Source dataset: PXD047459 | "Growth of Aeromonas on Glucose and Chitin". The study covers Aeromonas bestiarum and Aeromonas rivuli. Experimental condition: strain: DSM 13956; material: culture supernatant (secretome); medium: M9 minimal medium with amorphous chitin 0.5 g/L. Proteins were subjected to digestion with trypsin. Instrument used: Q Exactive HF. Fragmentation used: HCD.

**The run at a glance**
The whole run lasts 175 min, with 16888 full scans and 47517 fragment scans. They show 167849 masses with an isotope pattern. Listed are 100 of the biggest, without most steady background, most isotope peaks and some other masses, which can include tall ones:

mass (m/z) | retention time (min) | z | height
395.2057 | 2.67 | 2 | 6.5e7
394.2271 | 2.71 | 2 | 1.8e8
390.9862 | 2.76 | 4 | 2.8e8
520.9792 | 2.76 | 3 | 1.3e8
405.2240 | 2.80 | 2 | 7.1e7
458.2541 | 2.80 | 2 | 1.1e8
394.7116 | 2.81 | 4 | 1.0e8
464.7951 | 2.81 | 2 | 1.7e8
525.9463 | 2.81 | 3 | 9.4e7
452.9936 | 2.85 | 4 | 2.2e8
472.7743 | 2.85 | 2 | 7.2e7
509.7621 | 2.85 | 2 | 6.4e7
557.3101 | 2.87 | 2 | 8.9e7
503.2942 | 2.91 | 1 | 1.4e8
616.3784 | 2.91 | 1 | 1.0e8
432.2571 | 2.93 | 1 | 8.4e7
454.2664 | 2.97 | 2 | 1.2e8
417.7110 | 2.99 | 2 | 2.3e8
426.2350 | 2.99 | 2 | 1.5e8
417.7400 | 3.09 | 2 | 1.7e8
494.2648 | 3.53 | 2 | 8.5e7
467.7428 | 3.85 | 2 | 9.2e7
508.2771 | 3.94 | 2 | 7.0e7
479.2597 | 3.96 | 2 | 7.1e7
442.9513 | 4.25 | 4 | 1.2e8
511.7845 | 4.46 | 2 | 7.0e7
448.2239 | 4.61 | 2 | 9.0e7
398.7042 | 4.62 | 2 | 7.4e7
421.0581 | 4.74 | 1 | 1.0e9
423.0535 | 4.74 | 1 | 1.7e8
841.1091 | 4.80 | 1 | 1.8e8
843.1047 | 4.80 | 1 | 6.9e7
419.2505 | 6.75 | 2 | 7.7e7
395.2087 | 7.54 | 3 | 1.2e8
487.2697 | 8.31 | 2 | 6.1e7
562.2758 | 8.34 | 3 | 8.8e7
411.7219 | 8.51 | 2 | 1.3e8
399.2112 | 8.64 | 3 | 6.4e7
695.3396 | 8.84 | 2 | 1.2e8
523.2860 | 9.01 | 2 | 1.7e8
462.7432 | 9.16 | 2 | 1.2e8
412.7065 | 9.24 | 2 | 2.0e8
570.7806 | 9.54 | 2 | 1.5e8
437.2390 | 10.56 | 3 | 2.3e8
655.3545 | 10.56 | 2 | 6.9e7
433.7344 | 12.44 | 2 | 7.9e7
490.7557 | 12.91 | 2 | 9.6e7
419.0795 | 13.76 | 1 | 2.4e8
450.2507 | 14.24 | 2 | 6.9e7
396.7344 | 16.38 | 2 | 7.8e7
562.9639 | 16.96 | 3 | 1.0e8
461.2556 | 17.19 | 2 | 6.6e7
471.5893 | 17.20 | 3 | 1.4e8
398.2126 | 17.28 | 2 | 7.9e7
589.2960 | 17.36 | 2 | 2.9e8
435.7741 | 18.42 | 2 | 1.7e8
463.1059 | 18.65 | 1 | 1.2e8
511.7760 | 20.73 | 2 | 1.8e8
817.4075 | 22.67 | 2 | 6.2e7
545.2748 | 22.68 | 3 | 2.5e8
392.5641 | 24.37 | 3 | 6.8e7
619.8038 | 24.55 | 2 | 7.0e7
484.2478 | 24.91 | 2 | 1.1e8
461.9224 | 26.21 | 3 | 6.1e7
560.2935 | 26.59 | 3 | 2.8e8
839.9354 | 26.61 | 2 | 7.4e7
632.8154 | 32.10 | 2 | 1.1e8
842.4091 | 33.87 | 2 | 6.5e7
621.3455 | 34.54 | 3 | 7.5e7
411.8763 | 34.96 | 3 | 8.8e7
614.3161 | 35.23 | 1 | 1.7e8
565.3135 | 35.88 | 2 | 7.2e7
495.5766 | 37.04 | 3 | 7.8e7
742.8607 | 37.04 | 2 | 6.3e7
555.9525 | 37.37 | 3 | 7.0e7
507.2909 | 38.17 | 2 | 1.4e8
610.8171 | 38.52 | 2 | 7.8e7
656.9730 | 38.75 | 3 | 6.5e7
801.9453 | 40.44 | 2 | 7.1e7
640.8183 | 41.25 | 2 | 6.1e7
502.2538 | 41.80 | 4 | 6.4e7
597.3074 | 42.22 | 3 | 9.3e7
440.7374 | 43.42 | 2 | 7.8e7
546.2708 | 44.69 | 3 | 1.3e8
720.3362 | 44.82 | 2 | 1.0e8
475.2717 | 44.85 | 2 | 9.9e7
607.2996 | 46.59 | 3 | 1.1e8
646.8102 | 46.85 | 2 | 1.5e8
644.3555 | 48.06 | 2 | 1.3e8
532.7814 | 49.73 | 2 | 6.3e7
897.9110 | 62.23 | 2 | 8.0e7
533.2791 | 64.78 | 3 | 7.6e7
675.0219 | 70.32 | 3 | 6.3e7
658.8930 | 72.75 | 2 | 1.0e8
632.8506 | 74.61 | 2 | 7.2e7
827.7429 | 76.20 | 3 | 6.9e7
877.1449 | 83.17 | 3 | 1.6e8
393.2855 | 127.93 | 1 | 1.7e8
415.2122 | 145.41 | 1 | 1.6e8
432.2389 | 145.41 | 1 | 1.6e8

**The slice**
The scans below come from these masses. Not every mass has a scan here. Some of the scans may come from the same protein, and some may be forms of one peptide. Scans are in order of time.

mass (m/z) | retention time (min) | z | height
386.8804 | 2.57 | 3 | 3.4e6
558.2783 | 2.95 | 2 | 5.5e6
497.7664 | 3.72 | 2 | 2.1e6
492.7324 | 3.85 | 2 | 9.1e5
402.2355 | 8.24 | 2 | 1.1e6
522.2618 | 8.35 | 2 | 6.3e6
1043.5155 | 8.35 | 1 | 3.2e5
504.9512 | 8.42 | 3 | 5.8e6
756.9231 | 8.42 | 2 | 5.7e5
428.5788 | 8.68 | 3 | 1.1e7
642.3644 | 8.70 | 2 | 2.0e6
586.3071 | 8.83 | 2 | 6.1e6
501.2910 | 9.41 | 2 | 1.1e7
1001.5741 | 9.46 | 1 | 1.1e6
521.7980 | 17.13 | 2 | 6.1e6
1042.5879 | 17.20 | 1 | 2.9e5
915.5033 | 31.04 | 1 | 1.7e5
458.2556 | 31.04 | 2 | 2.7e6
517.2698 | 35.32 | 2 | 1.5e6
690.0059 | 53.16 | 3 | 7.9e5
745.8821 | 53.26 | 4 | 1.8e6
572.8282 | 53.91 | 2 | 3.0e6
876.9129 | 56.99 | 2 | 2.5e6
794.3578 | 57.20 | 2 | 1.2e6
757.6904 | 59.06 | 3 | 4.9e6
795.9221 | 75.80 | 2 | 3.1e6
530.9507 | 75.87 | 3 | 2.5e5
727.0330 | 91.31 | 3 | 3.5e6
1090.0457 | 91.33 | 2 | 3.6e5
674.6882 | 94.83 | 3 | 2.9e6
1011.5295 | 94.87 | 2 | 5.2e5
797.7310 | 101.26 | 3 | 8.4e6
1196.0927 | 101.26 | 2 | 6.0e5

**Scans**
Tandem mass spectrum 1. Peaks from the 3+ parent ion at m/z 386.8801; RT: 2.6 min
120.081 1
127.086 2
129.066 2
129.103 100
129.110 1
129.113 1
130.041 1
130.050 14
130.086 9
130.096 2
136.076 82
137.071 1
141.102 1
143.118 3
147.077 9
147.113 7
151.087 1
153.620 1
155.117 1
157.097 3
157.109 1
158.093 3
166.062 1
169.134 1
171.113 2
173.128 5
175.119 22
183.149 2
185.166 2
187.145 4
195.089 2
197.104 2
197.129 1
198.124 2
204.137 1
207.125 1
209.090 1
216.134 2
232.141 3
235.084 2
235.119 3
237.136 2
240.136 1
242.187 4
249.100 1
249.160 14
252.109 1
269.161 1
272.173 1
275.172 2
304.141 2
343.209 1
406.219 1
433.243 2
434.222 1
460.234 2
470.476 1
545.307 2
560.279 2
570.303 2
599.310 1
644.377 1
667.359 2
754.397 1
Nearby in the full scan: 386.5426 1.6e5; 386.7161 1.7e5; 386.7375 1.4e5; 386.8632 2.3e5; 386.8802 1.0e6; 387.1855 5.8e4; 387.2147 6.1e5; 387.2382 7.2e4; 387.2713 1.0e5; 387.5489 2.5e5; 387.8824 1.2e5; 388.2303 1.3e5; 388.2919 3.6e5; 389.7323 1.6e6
Peak labels: [(147.077, "y1 +Q"), (275.172, "y2 +K"), (433.243, "y4 +GT"), (570.303, "y5 +H"), (667.359, "y6 +P"), (754.397, "y7 +S"), (129.066, "y1-H2O"), (130.050, "y1-NH3"), (434.222, "b8-NH3²⁺"), (249.160, "a2"), (136.076, "imm Y")]
Sequences that fit:
#1 YLKSPHGTKQ - confident, 99%
Protein: Protein HflC (hflC, A0AAP4J981, Aeromonas bestiarum)

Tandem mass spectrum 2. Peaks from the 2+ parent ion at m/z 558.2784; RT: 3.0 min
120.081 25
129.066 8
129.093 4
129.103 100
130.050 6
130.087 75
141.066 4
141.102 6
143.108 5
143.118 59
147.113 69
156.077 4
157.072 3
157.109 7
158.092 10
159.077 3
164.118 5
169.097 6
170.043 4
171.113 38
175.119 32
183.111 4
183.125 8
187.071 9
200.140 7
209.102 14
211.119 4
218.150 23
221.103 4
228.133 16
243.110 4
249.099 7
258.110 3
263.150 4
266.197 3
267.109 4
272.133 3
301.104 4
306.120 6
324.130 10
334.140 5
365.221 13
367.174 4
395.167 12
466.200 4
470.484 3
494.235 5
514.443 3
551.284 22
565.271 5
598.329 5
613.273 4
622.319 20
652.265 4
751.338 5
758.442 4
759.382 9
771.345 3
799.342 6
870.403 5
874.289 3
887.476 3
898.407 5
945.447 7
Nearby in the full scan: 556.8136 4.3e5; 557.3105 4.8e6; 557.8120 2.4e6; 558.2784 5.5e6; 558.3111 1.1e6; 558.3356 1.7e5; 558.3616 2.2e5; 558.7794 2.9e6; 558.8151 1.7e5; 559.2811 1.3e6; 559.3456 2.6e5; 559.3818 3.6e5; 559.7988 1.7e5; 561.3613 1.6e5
Peak labels: [(147.113, "y1 +K"), (218.150, "y2 +A"), (365.221, "y3 +F"), (551.284, "y5 +GE"), (622.319, "y6 +A"), (759.382, "y7 +H"), (945.447, "y9 +GE"), (171.113, "b2 +VA"), (228.133, "b3 +G"), (494.235, "b5 +EH"), (565.271, "b6 +A"), (751.338, "b8 +GE"), (898.407, "b9 +F"), (129.103, "y1-H2O"), (130.087, "y1-NH3"), (870.403, "y8-H2O"), (143.118, "a2"), (200.140, "a3"), (129.066, "internal AG"), (159.077, "internal GE-CO"), (187.071, "internal GE"), (209.102, "internal HA"), (249.099, "internal EH-H2O"), (258.110, "internal AGE"), (267.109, "internal EH"), (306.120, "internal GEH-H2O"), (324.130, "internal GEH"), (334.140, "internal GEF"), (395.167, "internal AGEH"), (120.081, "imm F")]
Sequences that fit:
#1 VAGEHAGEFAK - confident, 99%
Protein: Fumarate reductase flavoprotein subunit (frdA, A0AAP4N0M6, Aeromonas bestiarum)

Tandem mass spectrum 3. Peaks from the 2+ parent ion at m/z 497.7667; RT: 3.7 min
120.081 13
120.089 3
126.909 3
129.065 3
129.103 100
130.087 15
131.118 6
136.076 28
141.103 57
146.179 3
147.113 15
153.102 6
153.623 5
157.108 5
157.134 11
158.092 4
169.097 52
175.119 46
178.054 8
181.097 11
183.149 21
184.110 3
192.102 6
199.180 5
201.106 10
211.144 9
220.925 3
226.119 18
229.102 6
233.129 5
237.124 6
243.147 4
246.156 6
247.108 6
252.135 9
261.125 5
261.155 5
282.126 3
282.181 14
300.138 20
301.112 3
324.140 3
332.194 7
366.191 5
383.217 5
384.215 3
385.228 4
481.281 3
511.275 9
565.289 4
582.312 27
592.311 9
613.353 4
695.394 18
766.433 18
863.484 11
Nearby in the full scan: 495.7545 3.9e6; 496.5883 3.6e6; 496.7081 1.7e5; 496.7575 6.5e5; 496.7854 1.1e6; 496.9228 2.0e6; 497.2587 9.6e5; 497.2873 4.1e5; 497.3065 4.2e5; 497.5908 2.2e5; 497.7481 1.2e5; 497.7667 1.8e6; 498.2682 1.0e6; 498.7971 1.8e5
Peak labels: [(175.119, "y1 +R"), (246.156, "y2 +A"), (383.217, "y3 +H"), (511.275, "y4 +Q"), (582.312, "y5 +A"), (695.394, "y6 +L"), (766.433, "y7 +A"), (863.484, "y8 +P"), (229.102, "b2 +MP"), (300.138, "b3 +A"), (157.108, "y1-H2O"), (158.092, "y1-NH3"), (366.191, "y3-NH3"), (565.289, "y5-NH3"), (282.126, "b3-H2O"), (201.106, "a2"), (282.181, "internal PAL"), (481.281, "internal PALAQ")]
Sequences that fit:
#1 MPALAQHAR - confident, 99%
Protein: Outer membrane protein assembly factor BamD (bamD, A0AAP4JFB2, Aeromonas bestiarum)

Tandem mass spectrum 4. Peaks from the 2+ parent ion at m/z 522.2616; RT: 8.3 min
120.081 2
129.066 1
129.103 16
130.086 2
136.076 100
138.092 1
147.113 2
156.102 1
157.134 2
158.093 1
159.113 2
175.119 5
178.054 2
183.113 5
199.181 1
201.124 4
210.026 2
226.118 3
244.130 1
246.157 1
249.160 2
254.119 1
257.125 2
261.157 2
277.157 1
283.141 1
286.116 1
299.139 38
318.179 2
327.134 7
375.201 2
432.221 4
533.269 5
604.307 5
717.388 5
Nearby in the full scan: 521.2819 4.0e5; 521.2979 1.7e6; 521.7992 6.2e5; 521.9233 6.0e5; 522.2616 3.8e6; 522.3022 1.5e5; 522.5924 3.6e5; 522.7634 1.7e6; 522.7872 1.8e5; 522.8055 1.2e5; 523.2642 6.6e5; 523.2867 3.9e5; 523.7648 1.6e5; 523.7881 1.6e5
Peak labels: [(147.113, "y1 +K"), (261.157, "y2 +N"), (318.179, "y3 +G"), (375.201, "y4 +G"), (432.221, "y5 +G"), (533.269, "y6 +T"), (604.307, "y7 +A"), (717.388, "y8 +L"), (327.134, "b2 +YY"), (129.103, "y1-H2O"), (130.086, "y1-NH3"), (244.130, "y2-NH3"), (299.139, "a2"), (249.160, "internal YL-CO"), (277.157, "internal YL"), (286.116, "internal GGGN"), (136.076, "imm Y")]
Sequences that fit:
#1 YYLATGGGNK - confident, 99%
Protein: Protein HflC (hflC, A0AAP4J981, Aeromonas bestiarum)

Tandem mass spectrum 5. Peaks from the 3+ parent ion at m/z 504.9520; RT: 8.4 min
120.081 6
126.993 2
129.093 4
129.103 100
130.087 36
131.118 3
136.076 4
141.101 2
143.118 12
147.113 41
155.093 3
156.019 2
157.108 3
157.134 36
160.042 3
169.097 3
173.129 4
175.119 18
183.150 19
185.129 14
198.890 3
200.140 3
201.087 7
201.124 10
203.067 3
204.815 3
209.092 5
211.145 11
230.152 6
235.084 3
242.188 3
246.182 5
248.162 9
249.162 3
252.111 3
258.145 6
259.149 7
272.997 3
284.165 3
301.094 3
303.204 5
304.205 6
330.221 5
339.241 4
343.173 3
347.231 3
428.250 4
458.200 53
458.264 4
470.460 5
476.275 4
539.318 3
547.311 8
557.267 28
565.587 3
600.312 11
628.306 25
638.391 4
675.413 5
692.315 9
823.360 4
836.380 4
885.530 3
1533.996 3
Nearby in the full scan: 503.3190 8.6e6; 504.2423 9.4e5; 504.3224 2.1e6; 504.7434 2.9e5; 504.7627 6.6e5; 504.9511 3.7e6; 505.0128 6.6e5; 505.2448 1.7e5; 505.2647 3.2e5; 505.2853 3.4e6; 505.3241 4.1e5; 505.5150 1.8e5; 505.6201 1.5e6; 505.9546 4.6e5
Peak labels: [(147.113, "y1 +K"), (248.162, "y2 +T"), (347.231, "y3 +V"), (476.275, "y4 +E"), (547.311, "y5 +A"), (675.413, "y6 +K"), (885.530, "y8 +PL"), (343.173, "b3 +RGE"), (458.200, "b4 +D"), (557.267, "b5 +V"), (628.306, "b6 +A"), (129.103, "y1-H2O"), (130.087, "y1-NH3"), (230.152, "y2-H2O"), (458.264, "y4-H2O"), (600.312, "a6"), (339.241, "internal PLK"), (428.250, "internal KAEV"), (539.318, "internal PLKAE"), (638.391, "internal PLKAEV")]
Sequences that fit:
#1 RGEDVAPLKAEVTK - confident, 99%
Protein: Serine--tRNA ligase (serS, A0AAW7ID48, Aeromonas bestiarum)

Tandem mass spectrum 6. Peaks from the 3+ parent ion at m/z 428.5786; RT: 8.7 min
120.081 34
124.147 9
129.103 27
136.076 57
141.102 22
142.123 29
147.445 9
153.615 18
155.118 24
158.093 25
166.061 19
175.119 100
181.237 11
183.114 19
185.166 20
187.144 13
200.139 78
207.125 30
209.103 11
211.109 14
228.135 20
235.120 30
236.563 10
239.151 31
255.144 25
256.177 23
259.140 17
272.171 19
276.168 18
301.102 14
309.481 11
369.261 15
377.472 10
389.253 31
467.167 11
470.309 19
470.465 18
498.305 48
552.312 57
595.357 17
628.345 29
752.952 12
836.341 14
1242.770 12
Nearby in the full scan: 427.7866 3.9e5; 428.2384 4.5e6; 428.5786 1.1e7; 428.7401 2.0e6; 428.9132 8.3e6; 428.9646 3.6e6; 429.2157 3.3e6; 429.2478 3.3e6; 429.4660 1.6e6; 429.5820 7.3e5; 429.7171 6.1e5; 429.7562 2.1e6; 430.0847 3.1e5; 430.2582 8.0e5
Peak labels: [(175.119, "y1 +R"), (276.168, "y2 +T"), (389.253, "y3 +I"), (552.312, "y4 +Y"), (256.177, "b2 +VR"), (369.261, "b3 +I"), (498.305, "b4 +E"), (595.357, "b5 +P"), (158.093, "y1-NH3"), (259.140, "y2-NH3"), (239.151, "b2-NH3"), (120.081, "b2-NH3²⁺"), (470.309, "a4"), (207.125, "internal PH-CO"), (235.120, "internal PH"), (136.076, "imm Y")]
Sequences that fit:
#1 VRIEPHYITR - confident, 99%
Protein: Dihydroxyacetone kinase subunit DhaK (dhaK, A0ABT7Q4S6, Aeromonas bestiarum)

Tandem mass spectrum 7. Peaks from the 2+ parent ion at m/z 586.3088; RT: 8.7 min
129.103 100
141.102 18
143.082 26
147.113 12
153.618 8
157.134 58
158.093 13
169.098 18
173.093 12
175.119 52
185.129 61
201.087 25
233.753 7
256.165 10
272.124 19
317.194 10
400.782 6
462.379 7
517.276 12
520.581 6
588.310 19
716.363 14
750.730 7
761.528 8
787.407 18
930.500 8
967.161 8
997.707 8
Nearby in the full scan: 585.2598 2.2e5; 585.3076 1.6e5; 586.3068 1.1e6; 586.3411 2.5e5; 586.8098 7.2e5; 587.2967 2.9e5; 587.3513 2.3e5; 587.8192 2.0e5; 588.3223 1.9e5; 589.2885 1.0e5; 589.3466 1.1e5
Peak labels: [(175.119, "y1 +R"), (317.194, "y3 +AA"), (517.276, "y5 +AE"), (588.310, "y6 +A"), (716.363, "y7 +Q"), (787.407, "y8 +A"), (185.129, "b2 +IA"), (256.165, "b3 +A"), (158.093, "y1-NH3"), (157.134, "a2"), (143.082, "internal AA"), (173.093, "internal AE-CO"), (201.087, "internal AE"), (272.124, "internal AAE")]
Sequences that fit:
#1 IAAEAQAAEAAR - tentative, 50%
#2 LAAEAQAAEAAR - tentative, 50%
Mass alone cannot separate the I and L versions.
Protein: Signal recognition particle receptor FtsY (ftsY, A0ABT7Q0H2, Aeromonas bestiarum)

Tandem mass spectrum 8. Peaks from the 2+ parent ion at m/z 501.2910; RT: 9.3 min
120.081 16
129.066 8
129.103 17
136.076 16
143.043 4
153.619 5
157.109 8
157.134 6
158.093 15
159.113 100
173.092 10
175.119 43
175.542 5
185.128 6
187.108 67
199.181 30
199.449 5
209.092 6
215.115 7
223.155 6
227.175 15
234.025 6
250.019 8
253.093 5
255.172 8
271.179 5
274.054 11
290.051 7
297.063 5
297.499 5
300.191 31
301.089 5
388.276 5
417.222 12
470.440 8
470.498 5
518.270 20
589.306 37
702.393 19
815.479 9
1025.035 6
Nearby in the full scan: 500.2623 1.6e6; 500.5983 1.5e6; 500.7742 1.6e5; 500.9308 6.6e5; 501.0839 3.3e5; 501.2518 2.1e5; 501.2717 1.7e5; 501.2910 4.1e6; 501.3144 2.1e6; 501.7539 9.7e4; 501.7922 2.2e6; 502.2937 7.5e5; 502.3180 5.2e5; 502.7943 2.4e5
Peak labels: [(175.119, "y1 +R"), (417.222, "y5"), (518.270, "y6 +T"), (589.306, "y7 +A"), (702.393, "y8 +L"), (815.479, "y9 +I"), (187.108, "b2 +SV"), (300.191, "b3 +I"), (157.109, "y1-H2O"), (158.093, "y1-NH3"), (215.115, "y2-NH3"), (159.113, "a2"), (129.066, "internal GA"), (157.134, "internal LA-CO"), (173.092, "internal AT"), (185.128, "internal LA"), (199.181, "internal IL-CO"), (227.175, "internal IL")]
Sequences that fit:
#1 SVILATGGAGR - confident, 99%
Protein: Fumarate reductase flavoprotein subunit (frdA, A0AAP4N0M6, Aeromonas bestiarum)

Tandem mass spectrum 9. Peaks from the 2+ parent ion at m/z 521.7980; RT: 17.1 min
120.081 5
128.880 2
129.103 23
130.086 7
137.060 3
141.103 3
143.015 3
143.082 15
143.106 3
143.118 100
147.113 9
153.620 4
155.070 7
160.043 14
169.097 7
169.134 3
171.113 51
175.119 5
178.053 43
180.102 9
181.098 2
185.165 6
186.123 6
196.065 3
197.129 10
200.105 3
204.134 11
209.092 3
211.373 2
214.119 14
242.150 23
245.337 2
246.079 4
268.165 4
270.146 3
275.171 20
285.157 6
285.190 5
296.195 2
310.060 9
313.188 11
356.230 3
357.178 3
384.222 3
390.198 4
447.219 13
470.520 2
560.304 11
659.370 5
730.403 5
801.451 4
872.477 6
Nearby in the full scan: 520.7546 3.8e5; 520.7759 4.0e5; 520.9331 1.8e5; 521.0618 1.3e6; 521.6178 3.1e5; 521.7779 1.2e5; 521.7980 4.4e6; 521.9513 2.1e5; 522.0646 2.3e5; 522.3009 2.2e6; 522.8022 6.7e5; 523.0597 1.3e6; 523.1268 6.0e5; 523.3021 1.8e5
Peak labels: [(147.113, "y1 +K"), (204.134, "y2 +G"), (275.171, "y3 +A"), (390.198, "y4 +D"), (447.219, "y5 +G"), (560.304, "y6 +L"), (659.370, "y7 +V"), (730.403, "y8 +A"), (801.451, "y9 +A"), (872.477, "y10 +A"), (171.113, "b2 +AV"), (242.150, "b3 +A"), (313.188, "b4 +A"), (384.222, "b5 +A"), (129.103, "y1-H2O"), (130.086, "y1-NH3"), (186.123, "y2-H2O"), (143.118, "a2"), (285.190, "a4"), (356.230, "a5"), (143.082, "internal AA"), (214.119, "internal AAA"), (357.178, "internal LGDA")]
Sequences that fit:
#1 AVAAAVLGDAGK - confident, 99%
Protein: Amino acid ABC transporter substrate-binding protein (OB935_03935, A0AAW7HVF7, Aeromonas bestiarum)

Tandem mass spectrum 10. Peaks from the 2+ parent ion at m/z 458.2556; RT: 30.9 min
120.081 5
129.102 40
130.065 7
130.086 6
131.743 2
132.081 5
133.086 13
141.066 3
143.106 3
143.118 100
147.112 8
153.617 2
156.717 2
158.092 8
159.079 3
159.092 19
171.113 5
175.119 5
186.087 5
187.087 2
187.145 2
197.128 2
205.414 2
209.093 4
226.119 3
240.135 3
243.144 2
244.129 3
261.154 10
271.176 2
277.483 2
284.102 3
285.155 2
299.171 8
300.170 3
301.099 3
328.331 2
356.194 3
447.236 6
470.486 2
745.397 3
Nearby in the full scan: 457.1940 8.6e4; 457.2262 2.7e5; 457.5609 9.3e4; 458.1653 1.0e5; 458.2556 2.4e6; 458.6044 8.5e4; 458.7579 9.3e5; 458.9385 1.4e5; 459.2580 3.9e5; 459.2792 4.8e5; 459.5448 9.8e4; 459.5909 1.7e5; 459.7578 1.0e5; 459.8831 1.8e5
Peak labels: [(147.112, "y1 +K"), (261.154, "y2 +N"), (447.236, "y3 +W"), (745.397, "y6 +NAL"), (171.113, "b2 +GI"), (285.155, "b3 +N"), (356.194, "b4 +A"), (129.102, "y1-H2O"), (130.086, "y1-NH3"), (243.144, "y2-H2O"), (244.129, "y2-NH3"), (143.118, "a2"), (158.092, "internal NA-CO"), (186.087, "internal NA"), (299.171, "internal INA"), (300.170, "internal LW"), (159.092, "imm W")]
Sequences that fit:
#1 GINALWNK - confident, 99%
Protein: Amino acid ABC transporter substrate-binding protein (OB935_03935, A0AAW7HVF7, Aeromonas bestiarum)

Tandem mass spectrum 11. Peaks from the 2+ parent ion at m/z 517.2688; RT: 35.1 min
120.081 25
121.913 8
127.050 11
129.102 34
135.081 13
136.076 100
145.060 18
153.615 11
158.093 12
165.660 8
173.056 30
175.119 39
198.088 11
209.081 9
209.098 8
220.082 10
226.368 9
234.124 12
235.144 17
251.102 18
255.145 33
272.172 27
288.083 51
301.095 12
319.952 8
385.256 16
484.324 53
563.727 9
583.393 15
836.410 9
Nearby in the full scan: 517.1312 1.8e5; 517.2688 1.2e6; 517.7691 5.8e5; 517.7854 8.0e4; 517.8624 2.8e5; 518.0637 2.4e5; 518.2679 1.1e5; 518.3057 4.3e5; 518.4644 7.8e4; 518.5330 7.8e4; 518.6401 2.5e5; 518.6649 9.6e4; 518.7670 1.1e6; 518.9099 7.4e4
Peak labels: [(175.119, "y1 +R"), (272.172, "y2 +P"), (385.256, "y3 +I"), (484.324, "y4 +V"), (583.393, "y5 +V"), (173.056, "b2 +DG"), (288.083, "b3 +D"), (158.093, "y1-NH3"), (255.145, "y2-NH3"), (145.060, "a2"), (136.076, "imm Y")]
Sequences that fit:
#1 DGDYVVIPR - confident, 99%
Protein: Homogentisate 1,2-dioxygenase (OB935_16005, A0AAW7I7G1, Aeromonas bestiarum)

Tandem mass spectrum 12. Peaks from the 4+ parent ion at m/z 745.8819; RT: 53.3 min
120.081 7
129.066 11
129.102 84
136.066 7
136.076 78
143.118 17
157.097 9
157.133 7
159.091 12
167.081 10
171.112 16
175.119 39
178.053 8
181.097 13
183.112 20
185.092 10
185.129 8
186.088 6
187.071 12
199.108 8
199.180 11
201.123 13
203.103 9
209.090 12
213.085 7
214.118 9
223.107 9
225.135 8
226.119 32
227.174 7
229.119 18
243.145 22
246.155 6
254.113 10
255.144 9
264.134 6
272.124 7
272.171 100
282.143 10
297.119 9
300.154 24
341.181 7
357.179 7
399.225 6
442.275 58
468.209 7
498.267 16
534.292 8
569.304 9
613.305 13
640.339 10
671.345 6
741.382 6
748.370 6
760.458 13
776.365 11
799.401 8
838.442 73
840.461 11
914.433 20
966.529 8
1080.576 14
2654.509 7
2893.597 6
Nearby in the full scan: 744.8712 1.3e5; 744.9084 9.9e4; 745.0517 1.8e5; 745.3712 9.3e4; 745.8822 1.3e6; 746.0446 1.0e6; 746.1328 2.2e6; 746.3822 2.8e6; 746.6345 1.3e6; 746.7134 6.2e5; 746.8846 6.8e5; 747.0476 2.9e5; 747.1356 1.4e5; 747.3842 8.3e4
Peak labels: [(175.119, "y1 +R"), (272.171, "y2 +P"), (498.267, "y4 +PE"), (569.304, "y5 +A"), (640.339, "y6 +A"), (741.382, "y7 +T"), (838.442, "y8 +P"), (966.529, "y9 +K"), (1080.576, "y10 +N"), (229.119, "b2 +LD"), (613.305, "b5 +NNR"), (776.365, "b6 +Y"), (255.144, "y2-NH3"), (201.123, "a2"), (748.370, "a6"), (282.143, "internal PTT-H2O"), (300.154, "internal PTT"), (341.181, "internal PTAA"), (357.179, "internal GLDA"), (399.225, "internal DALV"), (136.076, "imm Y")]
Sequences that fit:
#1 LDNNRYPTTEQGLDALVNKPTAAPEPR - fairly confident, 90%
Protein: Type II secretion system core protein G (exeG, A0AAP4JDS4, Aeromonas bestiarum)

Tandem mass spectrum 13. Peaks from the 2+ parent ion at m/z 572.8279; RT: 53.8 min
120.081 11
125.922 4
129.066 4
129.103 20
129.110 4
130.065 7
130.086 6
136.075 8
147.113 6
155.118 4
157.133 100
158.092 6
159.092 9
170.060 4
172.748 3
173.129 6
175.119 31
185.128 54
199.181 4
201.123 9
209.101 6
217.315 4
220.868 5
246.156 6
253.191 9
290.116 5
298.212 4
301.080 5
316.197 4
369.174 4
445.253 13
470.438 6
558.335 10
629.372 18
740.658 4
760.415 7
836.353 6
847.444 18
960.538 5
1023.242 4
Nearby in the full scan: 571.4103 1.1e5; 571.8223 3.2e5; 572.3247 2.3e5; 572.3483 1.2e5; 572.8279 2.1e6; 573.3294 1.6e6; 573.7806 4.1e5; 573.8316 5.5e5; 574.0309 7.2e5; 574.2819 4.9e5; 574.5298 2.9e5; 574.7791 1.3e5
Peak labels: [(175.119, "y1 +R"), (246.156, "y2 +A"), (445.253, "y4 +QA"), (558.335, "y5 +I"), (629.372, "y6 +A"), (760.415, "y7 +M"), (847.444, "y8 +S"), (960.538, "y9 +L"), (185.128, "b2 +AL"), (298.212, "b3 +L"), (158.092, "y1-NH3"), (157.133, "a2"), (173.129, "internal LS-CO"), (201.123, "internal LS"), (290.116, "internal SMA")]
Sequences that fit:
#1 ALLSMAIQAAR - confident, 99%
Protein: Phosphoenolpyruvate synthase (ppsA, A0AAP4N7E6, Aeromonas bestiarum)

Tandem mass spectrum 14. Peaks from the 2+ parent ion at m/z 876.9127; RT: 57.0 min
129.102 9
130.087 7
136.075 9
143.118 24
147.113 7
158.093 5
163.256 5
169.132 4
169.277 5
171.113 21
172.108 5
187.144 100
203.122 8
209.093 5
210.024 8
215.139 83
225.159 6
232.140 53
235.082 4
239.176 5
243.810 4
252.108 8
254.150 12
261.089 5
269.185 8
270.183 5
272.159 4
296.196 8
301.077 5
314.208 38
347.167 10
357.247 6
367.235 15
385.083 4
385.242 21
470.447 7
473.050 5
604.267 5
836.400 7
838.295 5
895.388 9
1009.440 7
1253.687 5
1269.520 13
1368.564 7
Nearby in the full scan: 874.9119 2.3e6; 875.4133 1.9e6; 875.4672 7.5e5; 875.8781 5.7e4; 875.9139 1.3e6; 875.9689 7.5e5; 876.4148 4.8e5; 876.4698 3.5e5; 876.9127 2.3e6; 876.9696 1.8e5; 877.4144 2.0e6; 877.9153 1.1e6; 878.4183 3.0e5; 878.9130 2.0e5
Peak labels: [(232.140, "y2 +GR"), (347.167, "y3 +D"), (604.267, "y5 +QE"), (895.388, "y7 +YQ"), (1009.440, "y8 +N"), (1269.520, "y10 +ME"), (215.139, "b2 +TL"), (314.208, "b3 +V"), (385.242, "b4 +A"), (158.093, "y1-NH3"), (296.196, "b3-H2O"), (367.235, "b4-H2O"), (187.144, "a2"), (357.247, "a4"), (143.118, "internal VA-CO"), (171.113, "internal VA"), (261.089, "internal ME"), (270.183, "internal VAV"), (136.075, "imm Y")]
Sequences that fit:
#1 TLVAVMENYQQEDGR - confident, 99%
Protein: Serine--tRNA ligase (serS, A0AAW7ID48, Aeromonas bestiarum)

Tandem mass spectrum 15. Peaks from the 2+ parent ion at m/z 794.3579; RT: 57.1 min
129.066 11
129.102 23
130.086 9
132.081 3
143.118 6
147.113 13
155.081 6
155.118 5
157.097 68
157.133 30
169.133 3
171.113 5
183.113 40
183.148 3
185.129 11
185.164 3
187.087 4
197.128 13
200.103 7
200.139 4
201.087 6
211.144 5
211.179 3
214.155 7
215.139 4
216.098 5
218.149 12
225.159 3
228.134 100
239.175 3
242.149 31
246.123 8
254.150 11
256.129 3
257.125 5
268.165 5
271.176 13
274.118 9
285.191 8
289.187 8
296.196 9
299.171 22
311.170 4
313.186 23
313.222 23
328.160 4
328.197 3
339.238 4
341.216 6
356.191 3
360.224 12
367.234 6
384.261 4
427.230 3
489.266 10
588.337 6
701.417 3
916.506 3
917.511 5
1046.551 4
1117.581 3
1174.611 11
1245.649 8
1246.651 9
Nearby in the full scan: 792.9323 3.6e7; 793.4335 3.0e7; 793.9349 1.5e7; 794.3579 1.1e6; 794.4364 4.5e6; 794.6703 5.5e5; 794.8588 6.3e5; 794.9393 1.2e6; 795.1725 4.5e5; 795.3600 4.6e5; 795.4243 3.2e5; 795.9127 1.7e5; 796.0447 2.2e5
Peak labels: [(147.113, "y1 +K"), (274.118, "b2 +SW"), (129.102, "y1-H2O"), (130.086, "y1-NH3"), (246.123, "a2")]
Sequences that fit:
#1 SWEALEEMAGHAEK - tentative, 60%
#2 something else - tentative, 40%
Protein: Serine--tRNA ligase (serS, A0AAW7ID48, Aeromonas bestiarum), if the peptide is right
Apparently also in the isolation window: VGAIAGAESQLVEAAAK [z=2] - b2 157.097, y2 218.149, b3 228.134, y3 289.187, b4 341.216, y4 360.224, y5 489.266, y6 588.337, y7 701.417, y9 916.506

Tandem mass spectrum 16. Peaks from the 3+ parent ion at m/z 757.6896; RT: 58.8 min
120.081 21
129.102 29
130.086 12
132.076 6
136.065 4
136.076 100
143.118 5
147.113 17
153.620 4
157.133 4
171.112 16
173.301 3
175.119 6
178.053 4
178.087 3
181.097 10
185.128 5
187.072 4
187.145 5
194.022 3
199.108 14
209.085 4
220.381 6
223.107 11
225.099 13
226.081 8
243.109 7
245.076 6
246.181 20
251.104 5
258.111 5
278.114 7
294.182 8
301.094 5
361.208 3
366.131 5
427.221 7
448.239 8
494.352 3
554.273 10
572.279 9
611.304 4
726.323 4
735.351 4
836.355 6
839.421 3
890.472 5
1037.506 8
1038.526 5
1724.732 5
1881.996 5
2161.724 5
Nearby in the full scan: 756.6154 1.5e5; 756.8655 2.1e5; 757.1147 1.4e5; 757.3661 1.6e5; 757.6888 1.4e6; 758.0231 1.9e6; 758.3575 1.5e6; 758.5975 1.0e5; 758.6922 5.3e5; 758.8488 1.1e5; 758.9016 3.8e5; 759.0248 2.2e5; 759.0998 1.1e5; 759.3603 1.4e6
Peak labels: [(147.113, "y1 +K"), (246.181, "y2 +V"), (361.208, "y3 +D"), (448.239, "y4 +S"), (611.304, "y5 +Y"), (726.323, "y6 +D"), (839.421, "y7 +I"), (1037.506, "y9 +PT"), (225.099, "b2 +HS"), (572.279, "b5 +LSF"), (735.351, "b6 +Y"), (129.102, "y1-H2O"), (130.086, "y1-NH3"), (554.273, "b5-H2O"), (171.112, "internal PT-CO"), (181.097, "internal PT-H2O"), (187.072, "internal EG"), (199.108, "internal PT"), (223.107, "internal YS-CO"), (243.109, "internal NQ"), (251.104, "internal YS"), (278.114, "internal YN"), (366.131, "internal DYS"), (427.221, "internal PTID"), (120.081, "imm F"), (136.076, "imm Y")]
Sequences that fit:
#1 HSLSFYNQEGAPTIDYSDVK - confident, 99%
Protein: Fumarate reductase flavoprotein subunit (frdA, A0AAP4N0M6, Aeromonas bestiarum)

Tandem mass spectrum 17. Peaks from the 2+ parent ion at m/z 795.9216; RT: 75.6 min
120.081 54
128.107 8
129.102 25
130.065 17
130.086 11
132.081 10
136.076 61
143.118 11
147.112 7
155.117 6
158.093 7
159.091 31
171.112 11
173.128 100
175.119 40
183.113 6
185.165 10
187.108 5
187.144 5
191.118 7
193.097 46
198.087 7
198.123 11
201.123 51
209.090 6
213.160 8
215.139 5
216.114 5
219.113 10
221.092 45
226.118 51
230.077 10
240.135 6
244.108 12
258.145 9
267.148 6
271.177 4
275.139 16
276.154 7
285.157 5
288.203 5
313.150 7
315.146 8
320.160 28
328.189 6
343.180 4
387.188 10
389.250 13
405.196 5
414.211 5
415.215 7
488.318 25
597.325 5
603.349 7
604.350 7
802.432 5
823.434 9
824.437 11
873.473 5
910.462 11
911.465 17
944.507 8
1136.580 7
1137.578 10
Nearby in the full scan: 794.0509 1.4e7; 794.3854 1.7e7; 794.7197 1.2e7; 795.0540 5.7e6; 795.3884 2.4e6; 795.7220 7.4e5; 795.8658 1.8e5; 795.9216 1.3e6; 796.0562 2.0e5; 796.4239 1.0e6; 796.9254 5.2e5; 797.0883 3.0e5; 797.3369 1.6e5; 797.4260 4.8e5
Peak labels: [(147.112, "y1 +K"), (276.154, "y2 +E"), (405.196, "y3 +E"), (802.432, "y7"), (873.473, "y8 +A"), (944.507, "y9 +A"), (221.092, "b2 +GY"), (320.160, "b3 +V"), (129.102, "y1-H2O"), (130.086, "y1-NH3"), (258.145, "y2-H2O"), (387.188, "y3-H2O"), (193.097, "a2"), (285.157, "internal AVN"), (328.189, "internal VLD"), (136.076, "imm Y")]
Sequences that fit:
#1 GYVLDVAAVNALEEK - confident, 99%
Protein: Serine--tRNA ligase (serS, A0AAW7ID48, Aeromonas bestiarum)

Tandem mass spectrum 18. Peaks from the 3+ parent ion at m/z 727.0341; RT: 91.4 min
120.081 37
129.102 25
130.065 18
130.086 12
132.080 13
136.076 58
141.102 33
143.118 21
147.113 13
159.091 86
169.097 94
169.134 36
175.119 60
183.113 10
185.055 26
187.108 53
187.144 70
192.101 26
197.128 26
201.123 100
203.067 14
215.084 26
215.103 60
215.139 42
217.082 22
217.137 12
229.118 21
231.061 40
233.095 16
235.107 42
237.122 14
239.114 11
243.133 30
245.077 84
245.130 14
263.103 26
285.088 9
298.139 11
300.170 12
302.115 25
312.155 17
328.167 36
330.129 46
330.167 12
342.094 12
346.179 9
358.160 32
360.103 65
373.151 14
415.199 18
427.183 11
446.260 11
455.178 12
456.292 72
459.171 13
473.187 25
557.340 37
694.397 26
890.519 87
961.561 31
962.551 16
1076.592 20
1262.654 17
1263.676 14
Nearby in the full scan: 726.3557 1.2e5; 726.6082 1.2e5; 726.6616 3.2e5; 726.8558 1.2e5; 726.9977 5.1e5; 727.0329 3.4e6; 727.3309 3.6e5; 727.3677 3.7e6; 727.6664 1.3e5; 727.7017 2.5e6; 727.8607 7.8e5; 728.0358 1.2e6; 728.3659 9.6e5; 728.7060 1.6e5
Peak labels: [(175.119, "y1 +R"), (456.292, "y4 +PAL"), (557.340, "y5 +T"), (694.397, "y6 +H"), (890.519, "y8 +PV"), (961.561, "y9 +A"), (1076.592, "y10 +D"), (1262.654, "y11 +W"), (215.103, "b2 +VD"), (330.129, "b3 +D"), (459.171, "b4 +E"), (187.108, "a2"), (328.167, "internal LMT-H2O"), (342.094, "internal DDE-H2O"), (346.179, "internal LMT"), (358.160, "internal DEL"), (360.103, "internal DDE"), (373.151, "internal WDA"), (415.199, "internal LWD"), (473.187, "internal DDEL"), (159.091, "imm W")]
Sequences that fit:
#1 VDDELMTLWDAPVHTPALR - confident, 99%
Protein: Dihydroxyacetone kinase subunit DhaK (dhaK, A0ABT7Q4S6, Aeromonas bestiarum)

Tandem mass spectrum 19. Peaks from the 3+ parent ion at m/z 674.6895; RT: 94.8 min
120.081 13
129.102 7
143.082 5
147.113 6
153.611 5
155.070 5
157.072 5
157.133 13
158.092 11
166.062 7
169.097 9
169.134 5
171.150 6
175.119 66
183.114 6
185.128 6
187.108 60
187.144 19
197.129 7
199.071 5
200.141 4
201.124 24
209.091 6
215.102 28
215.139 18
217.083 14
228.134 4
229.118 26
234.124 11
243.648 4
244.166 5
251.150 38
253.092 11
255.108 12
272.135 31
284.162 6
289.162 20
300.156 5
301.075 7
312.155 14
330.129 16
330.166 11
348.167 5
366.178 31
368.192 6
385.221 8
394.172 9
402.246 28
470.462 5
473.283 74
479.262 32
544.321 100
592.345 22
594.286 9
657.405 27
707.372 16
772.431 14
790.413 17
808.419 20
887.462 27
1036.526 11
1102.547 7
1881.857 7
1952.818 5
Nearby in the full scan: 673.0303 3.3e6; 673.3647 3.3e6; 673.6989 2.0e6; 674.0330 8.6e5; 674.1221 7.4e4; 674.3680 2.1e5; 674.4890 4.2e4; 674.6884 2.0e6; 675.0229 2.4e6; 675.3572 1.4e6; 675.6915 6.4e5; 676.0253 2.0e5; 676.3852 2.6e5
Peak labels: [(175.119, "y1 +R"), (289.162, "y2 +N"), (402.246, "y3 +L"), (473.283, "y4 +A"), (544.321, "y5 +A"), (657.405, "y6 +I"), (772.431, "y7 +D"), (887.462, "y8 +D"), (251.150, "b2 +IH"), (366.178, "b3 +D"), (479.262, "b4 +L"), (592.345, "b5 +L"), (707.372, "b6 +D"), (808.419, "b7 +T"), (1036.526, "b9 +LD"), (158.092, "y1-NH3"), (272.135, "y2-NH3"), (385.221, "y3-NH3"), (348.167, "b3-H2O"), (790.413, "b7-H2O"), (143.082, "internal AA"), (157.133, "internal IA-CO"), (185.128, "internal IA"), (187.108, "internal DV-CO"), (187.144, "internal TL-CO"), (197.129, "internal TL-H2O"), (199.071, "internal DT-H2O"), (200.141, "internal LN-CO"), (201.124, "internal DL-CO"), (215.102, "internal DV"), (215.139, "internal TL"), (217.083, "internal DT"), (228.134, "internal LN"), (229.118, "internal DL"), (253.092, "internal HD"), (300.156, "internal DIA"), (312.155, "internal LDT-H2O"), (330.129, "internal DVD"), (330.166, "internal LDT")]
Sequences that fit:
#1 IHDLLDTLDVDDIAALNR - confident, 99%
Protein: Phosphoenolpyruvate synthase (ppsA, A0AAP4N7E6, Aeromonas bestiarum)

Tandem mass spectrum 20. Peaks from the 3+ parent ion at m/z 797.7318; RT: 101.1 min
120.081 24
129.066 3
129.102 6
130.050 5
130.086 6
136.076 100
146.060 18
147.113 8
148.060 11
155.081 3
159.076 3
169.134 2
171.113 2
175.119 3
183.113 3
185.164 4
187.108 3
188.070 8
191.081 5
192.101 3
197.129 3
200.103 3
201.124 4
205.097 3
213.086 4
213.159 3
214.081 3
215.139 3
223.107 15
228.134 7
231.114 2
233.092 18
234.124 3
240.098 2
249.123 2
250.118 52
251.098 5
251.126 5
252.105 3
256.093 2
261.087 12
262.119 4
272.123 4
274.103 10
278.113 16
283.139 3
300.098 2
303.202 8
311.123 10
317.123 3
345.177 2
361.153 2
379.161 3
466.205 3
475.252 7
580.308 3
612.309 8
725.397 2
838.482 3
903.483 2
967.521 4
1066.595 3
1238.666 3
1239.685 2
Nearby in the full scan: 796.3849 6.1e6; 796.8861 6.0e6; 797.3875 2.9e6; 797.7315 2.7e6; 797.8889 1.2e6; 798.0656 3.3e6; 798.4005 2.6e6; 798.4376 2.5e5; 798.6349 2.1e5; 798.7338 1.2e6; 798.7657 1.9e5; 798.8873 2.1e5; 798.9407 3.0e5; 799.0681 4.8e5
Peak labels: [(147.113, "y1 +K"), (303.202, "y3 +GV"), (475.252, "y5 +GD"), (612.309, "y6 +H"), (725.397, "y7 +L"), (838.482, "y8 +L"), (967.521, "y9 +E"), (1066.595, "y10 +V"), (1238.666, "y12 +TA"), (278.113, "b2 +NY"), (379.161, "b3 +T"), (129.102, "y1-H2O"), (130.086, "y1-NH3"), (261.087, "b2-NH3"), (361.153, "b3-H2O"), (250.118, "a2"), (159.076, "internal TG"), (171.113, "internal AV"), (185.164, "internal VL-CO"), (213.159, "internal VL"), (228.134, "internal LN"), (234.124, "internal NF-CO"), (256.093, "internal TGD-H2O"), (262.119, "internal NF"), (272.123, "internal GDV"), (274.103, "internal TGD"), (120.081, "imm F"), (136.076, "imm Y")]
Sequences that fit:
#1 NYTGDVLNFETAVELLHGDGVK - confident, 99%
Protein: Dihydroxyacetone kinase subunit DhaK (dhaK, A0ABT7Q4S6, Aeromonas bestiarum)

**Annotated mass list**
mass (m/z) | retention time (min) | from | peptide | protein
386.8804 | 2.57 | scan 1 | YLKSPHGTKQ | hflC
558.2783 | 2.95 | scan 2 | VAGEHAGEFAK | frdA
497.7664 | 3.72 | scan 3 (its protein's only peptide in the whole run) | MPALAQHAR | bamD (rests on one peptide)
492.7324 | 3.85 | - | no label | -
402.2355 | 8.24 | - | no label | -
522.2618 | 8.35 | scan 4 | YYLATGGGNK | hflC
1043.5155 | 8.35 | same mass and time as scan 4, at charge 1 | YYLATGGGNK | hflC
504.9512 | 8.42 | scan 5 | RGEDVAPLKAEVTK | serS
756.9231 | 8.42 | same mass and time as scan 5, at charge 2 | RGEDVAPLKAEVTK | serS
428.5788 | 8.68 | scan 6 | VRIEPHYITR | dhaK
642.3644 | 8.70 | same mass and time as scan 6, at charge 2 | VRIEPHYITR | dhaK
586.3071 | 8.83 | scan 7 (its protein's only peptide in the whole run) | IAAEAQAAEAAR (I or L uncertain) | ftsY (rests on one peptide)
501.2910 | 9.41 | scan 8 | SVILATGGAGR | frdA
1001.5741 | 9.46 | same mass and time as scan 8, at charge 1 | SVILATGGAGR | frdA
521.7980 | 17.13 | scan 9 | AVAAAVLGDAGK | Amino acid ABC transporter substrate-binding protein (A0AAW7HVF7)
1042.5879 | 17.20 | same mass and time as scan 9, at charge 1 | AVAAAVLGDAGK | Amino acid ABC transporter substrate-binding protein (A0AAW7HVF7)
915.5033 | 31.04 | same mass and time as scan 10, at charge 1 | GINALWNK | Amino acid ABC transporter substrate-binding protein (A0AAW7HVF7)
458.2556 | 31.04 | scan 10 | GINALWNK | Amino acid ABC transporter substrate-binding protein (A0AAW7HVF7)
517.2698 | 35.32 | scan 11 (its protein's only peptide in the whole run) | DGDYVVIPR | Homogentisate 1,2-dioxygenase (A0AAW7I7G1) (rests on one peptide)
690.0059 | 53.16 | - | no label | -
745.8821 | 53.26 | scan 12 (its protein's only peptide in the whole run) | LDNNRYPTTEQGLDALVNKPTAAPEPR | exeG (rests on one peptide)
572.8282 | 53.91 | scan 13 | ALLSMAIQAAR | ppsA
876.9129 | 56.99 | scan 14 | TLVAVMENYQQEDGR | serS
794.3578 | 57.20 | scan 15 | SWEALEEMAGHAEK (uncertain) | serS, if the peptide is right
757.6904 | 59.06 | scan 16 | HSLSFYNQEGAPTIDYSDVK | frdA
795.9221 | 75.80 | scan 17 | GYVLDVAAVNALEEK | serS
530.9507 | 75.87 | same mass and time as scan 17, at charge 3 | GYVLDVAAVNALEEK | serS
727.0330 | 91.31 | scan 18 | VDDELMTLWDAPVHTPALR | dhaK
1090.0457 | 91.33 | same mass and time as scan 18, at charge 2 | VDDELMTLWDAPVHTPALR | dhaK
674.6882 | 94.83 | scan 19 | IHDLLDTLDVDDIAALNR | ppsA
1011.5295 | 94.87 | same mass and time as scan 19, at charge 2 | IHDLLDTLDVDDIAALNR | ppsA
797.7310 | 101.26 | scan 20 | NYTGDVLNFETAVELLHGDGVK | dhaK
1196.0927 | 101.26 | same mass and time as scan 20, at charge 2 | NYTGDVLNFETAVELLHGDGVK | dhaK

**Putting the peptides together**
- Scans 1 and 4: 2 peptides of Protein HflC (hflC, A0AAP4J981, Aeromonas bestiarum). These scans cover residues 103-112 and 285-294 of its 294 residues.
- Scans 2, 8 and 16: 3 peptides of Fumarate reductase flavoprotein subunit (frdA, A0AAP4N0M6, Aeromonas bestiarum). These scans cover residues 188-198, 406-416 and 550-569 of its 594 residues.
- Scans 5, 14 and 17: 3 peptides of Serine--tRNA ligase (serS, A0AAW7ID48, Aeromonas bestiarum). These scans cover residues 22-36, 64-77 and 399-413 of its 431 residues. Scan 15 may belong here too.
- Scans 6, 18 and 20: 3 peptides of Dihydroxyacetone kinase subunit DhaK (dhaK, A0ABT7Q4S6, Aeromonas bestiarum). These scans cover residues 28-37, 105-126 and 335-353 of its 356 residues.
- Scans 9 and 10: 2 peptides of Amino acid ABC transporter substrate-binding protein (OB935_03935, A0AAW7HVF7, Aeromonas bestiarum). These scans cover residues 65-76 and 322-329 of its 339 residues.
- Scans 13 and 19: 2 peptides of Phosphoenolpyruvate synthase (ppsA, A0AAP4N7E6, Aeromonas bestiarum). These scans cover residues 66-83 and 730-740 of its 792 residues.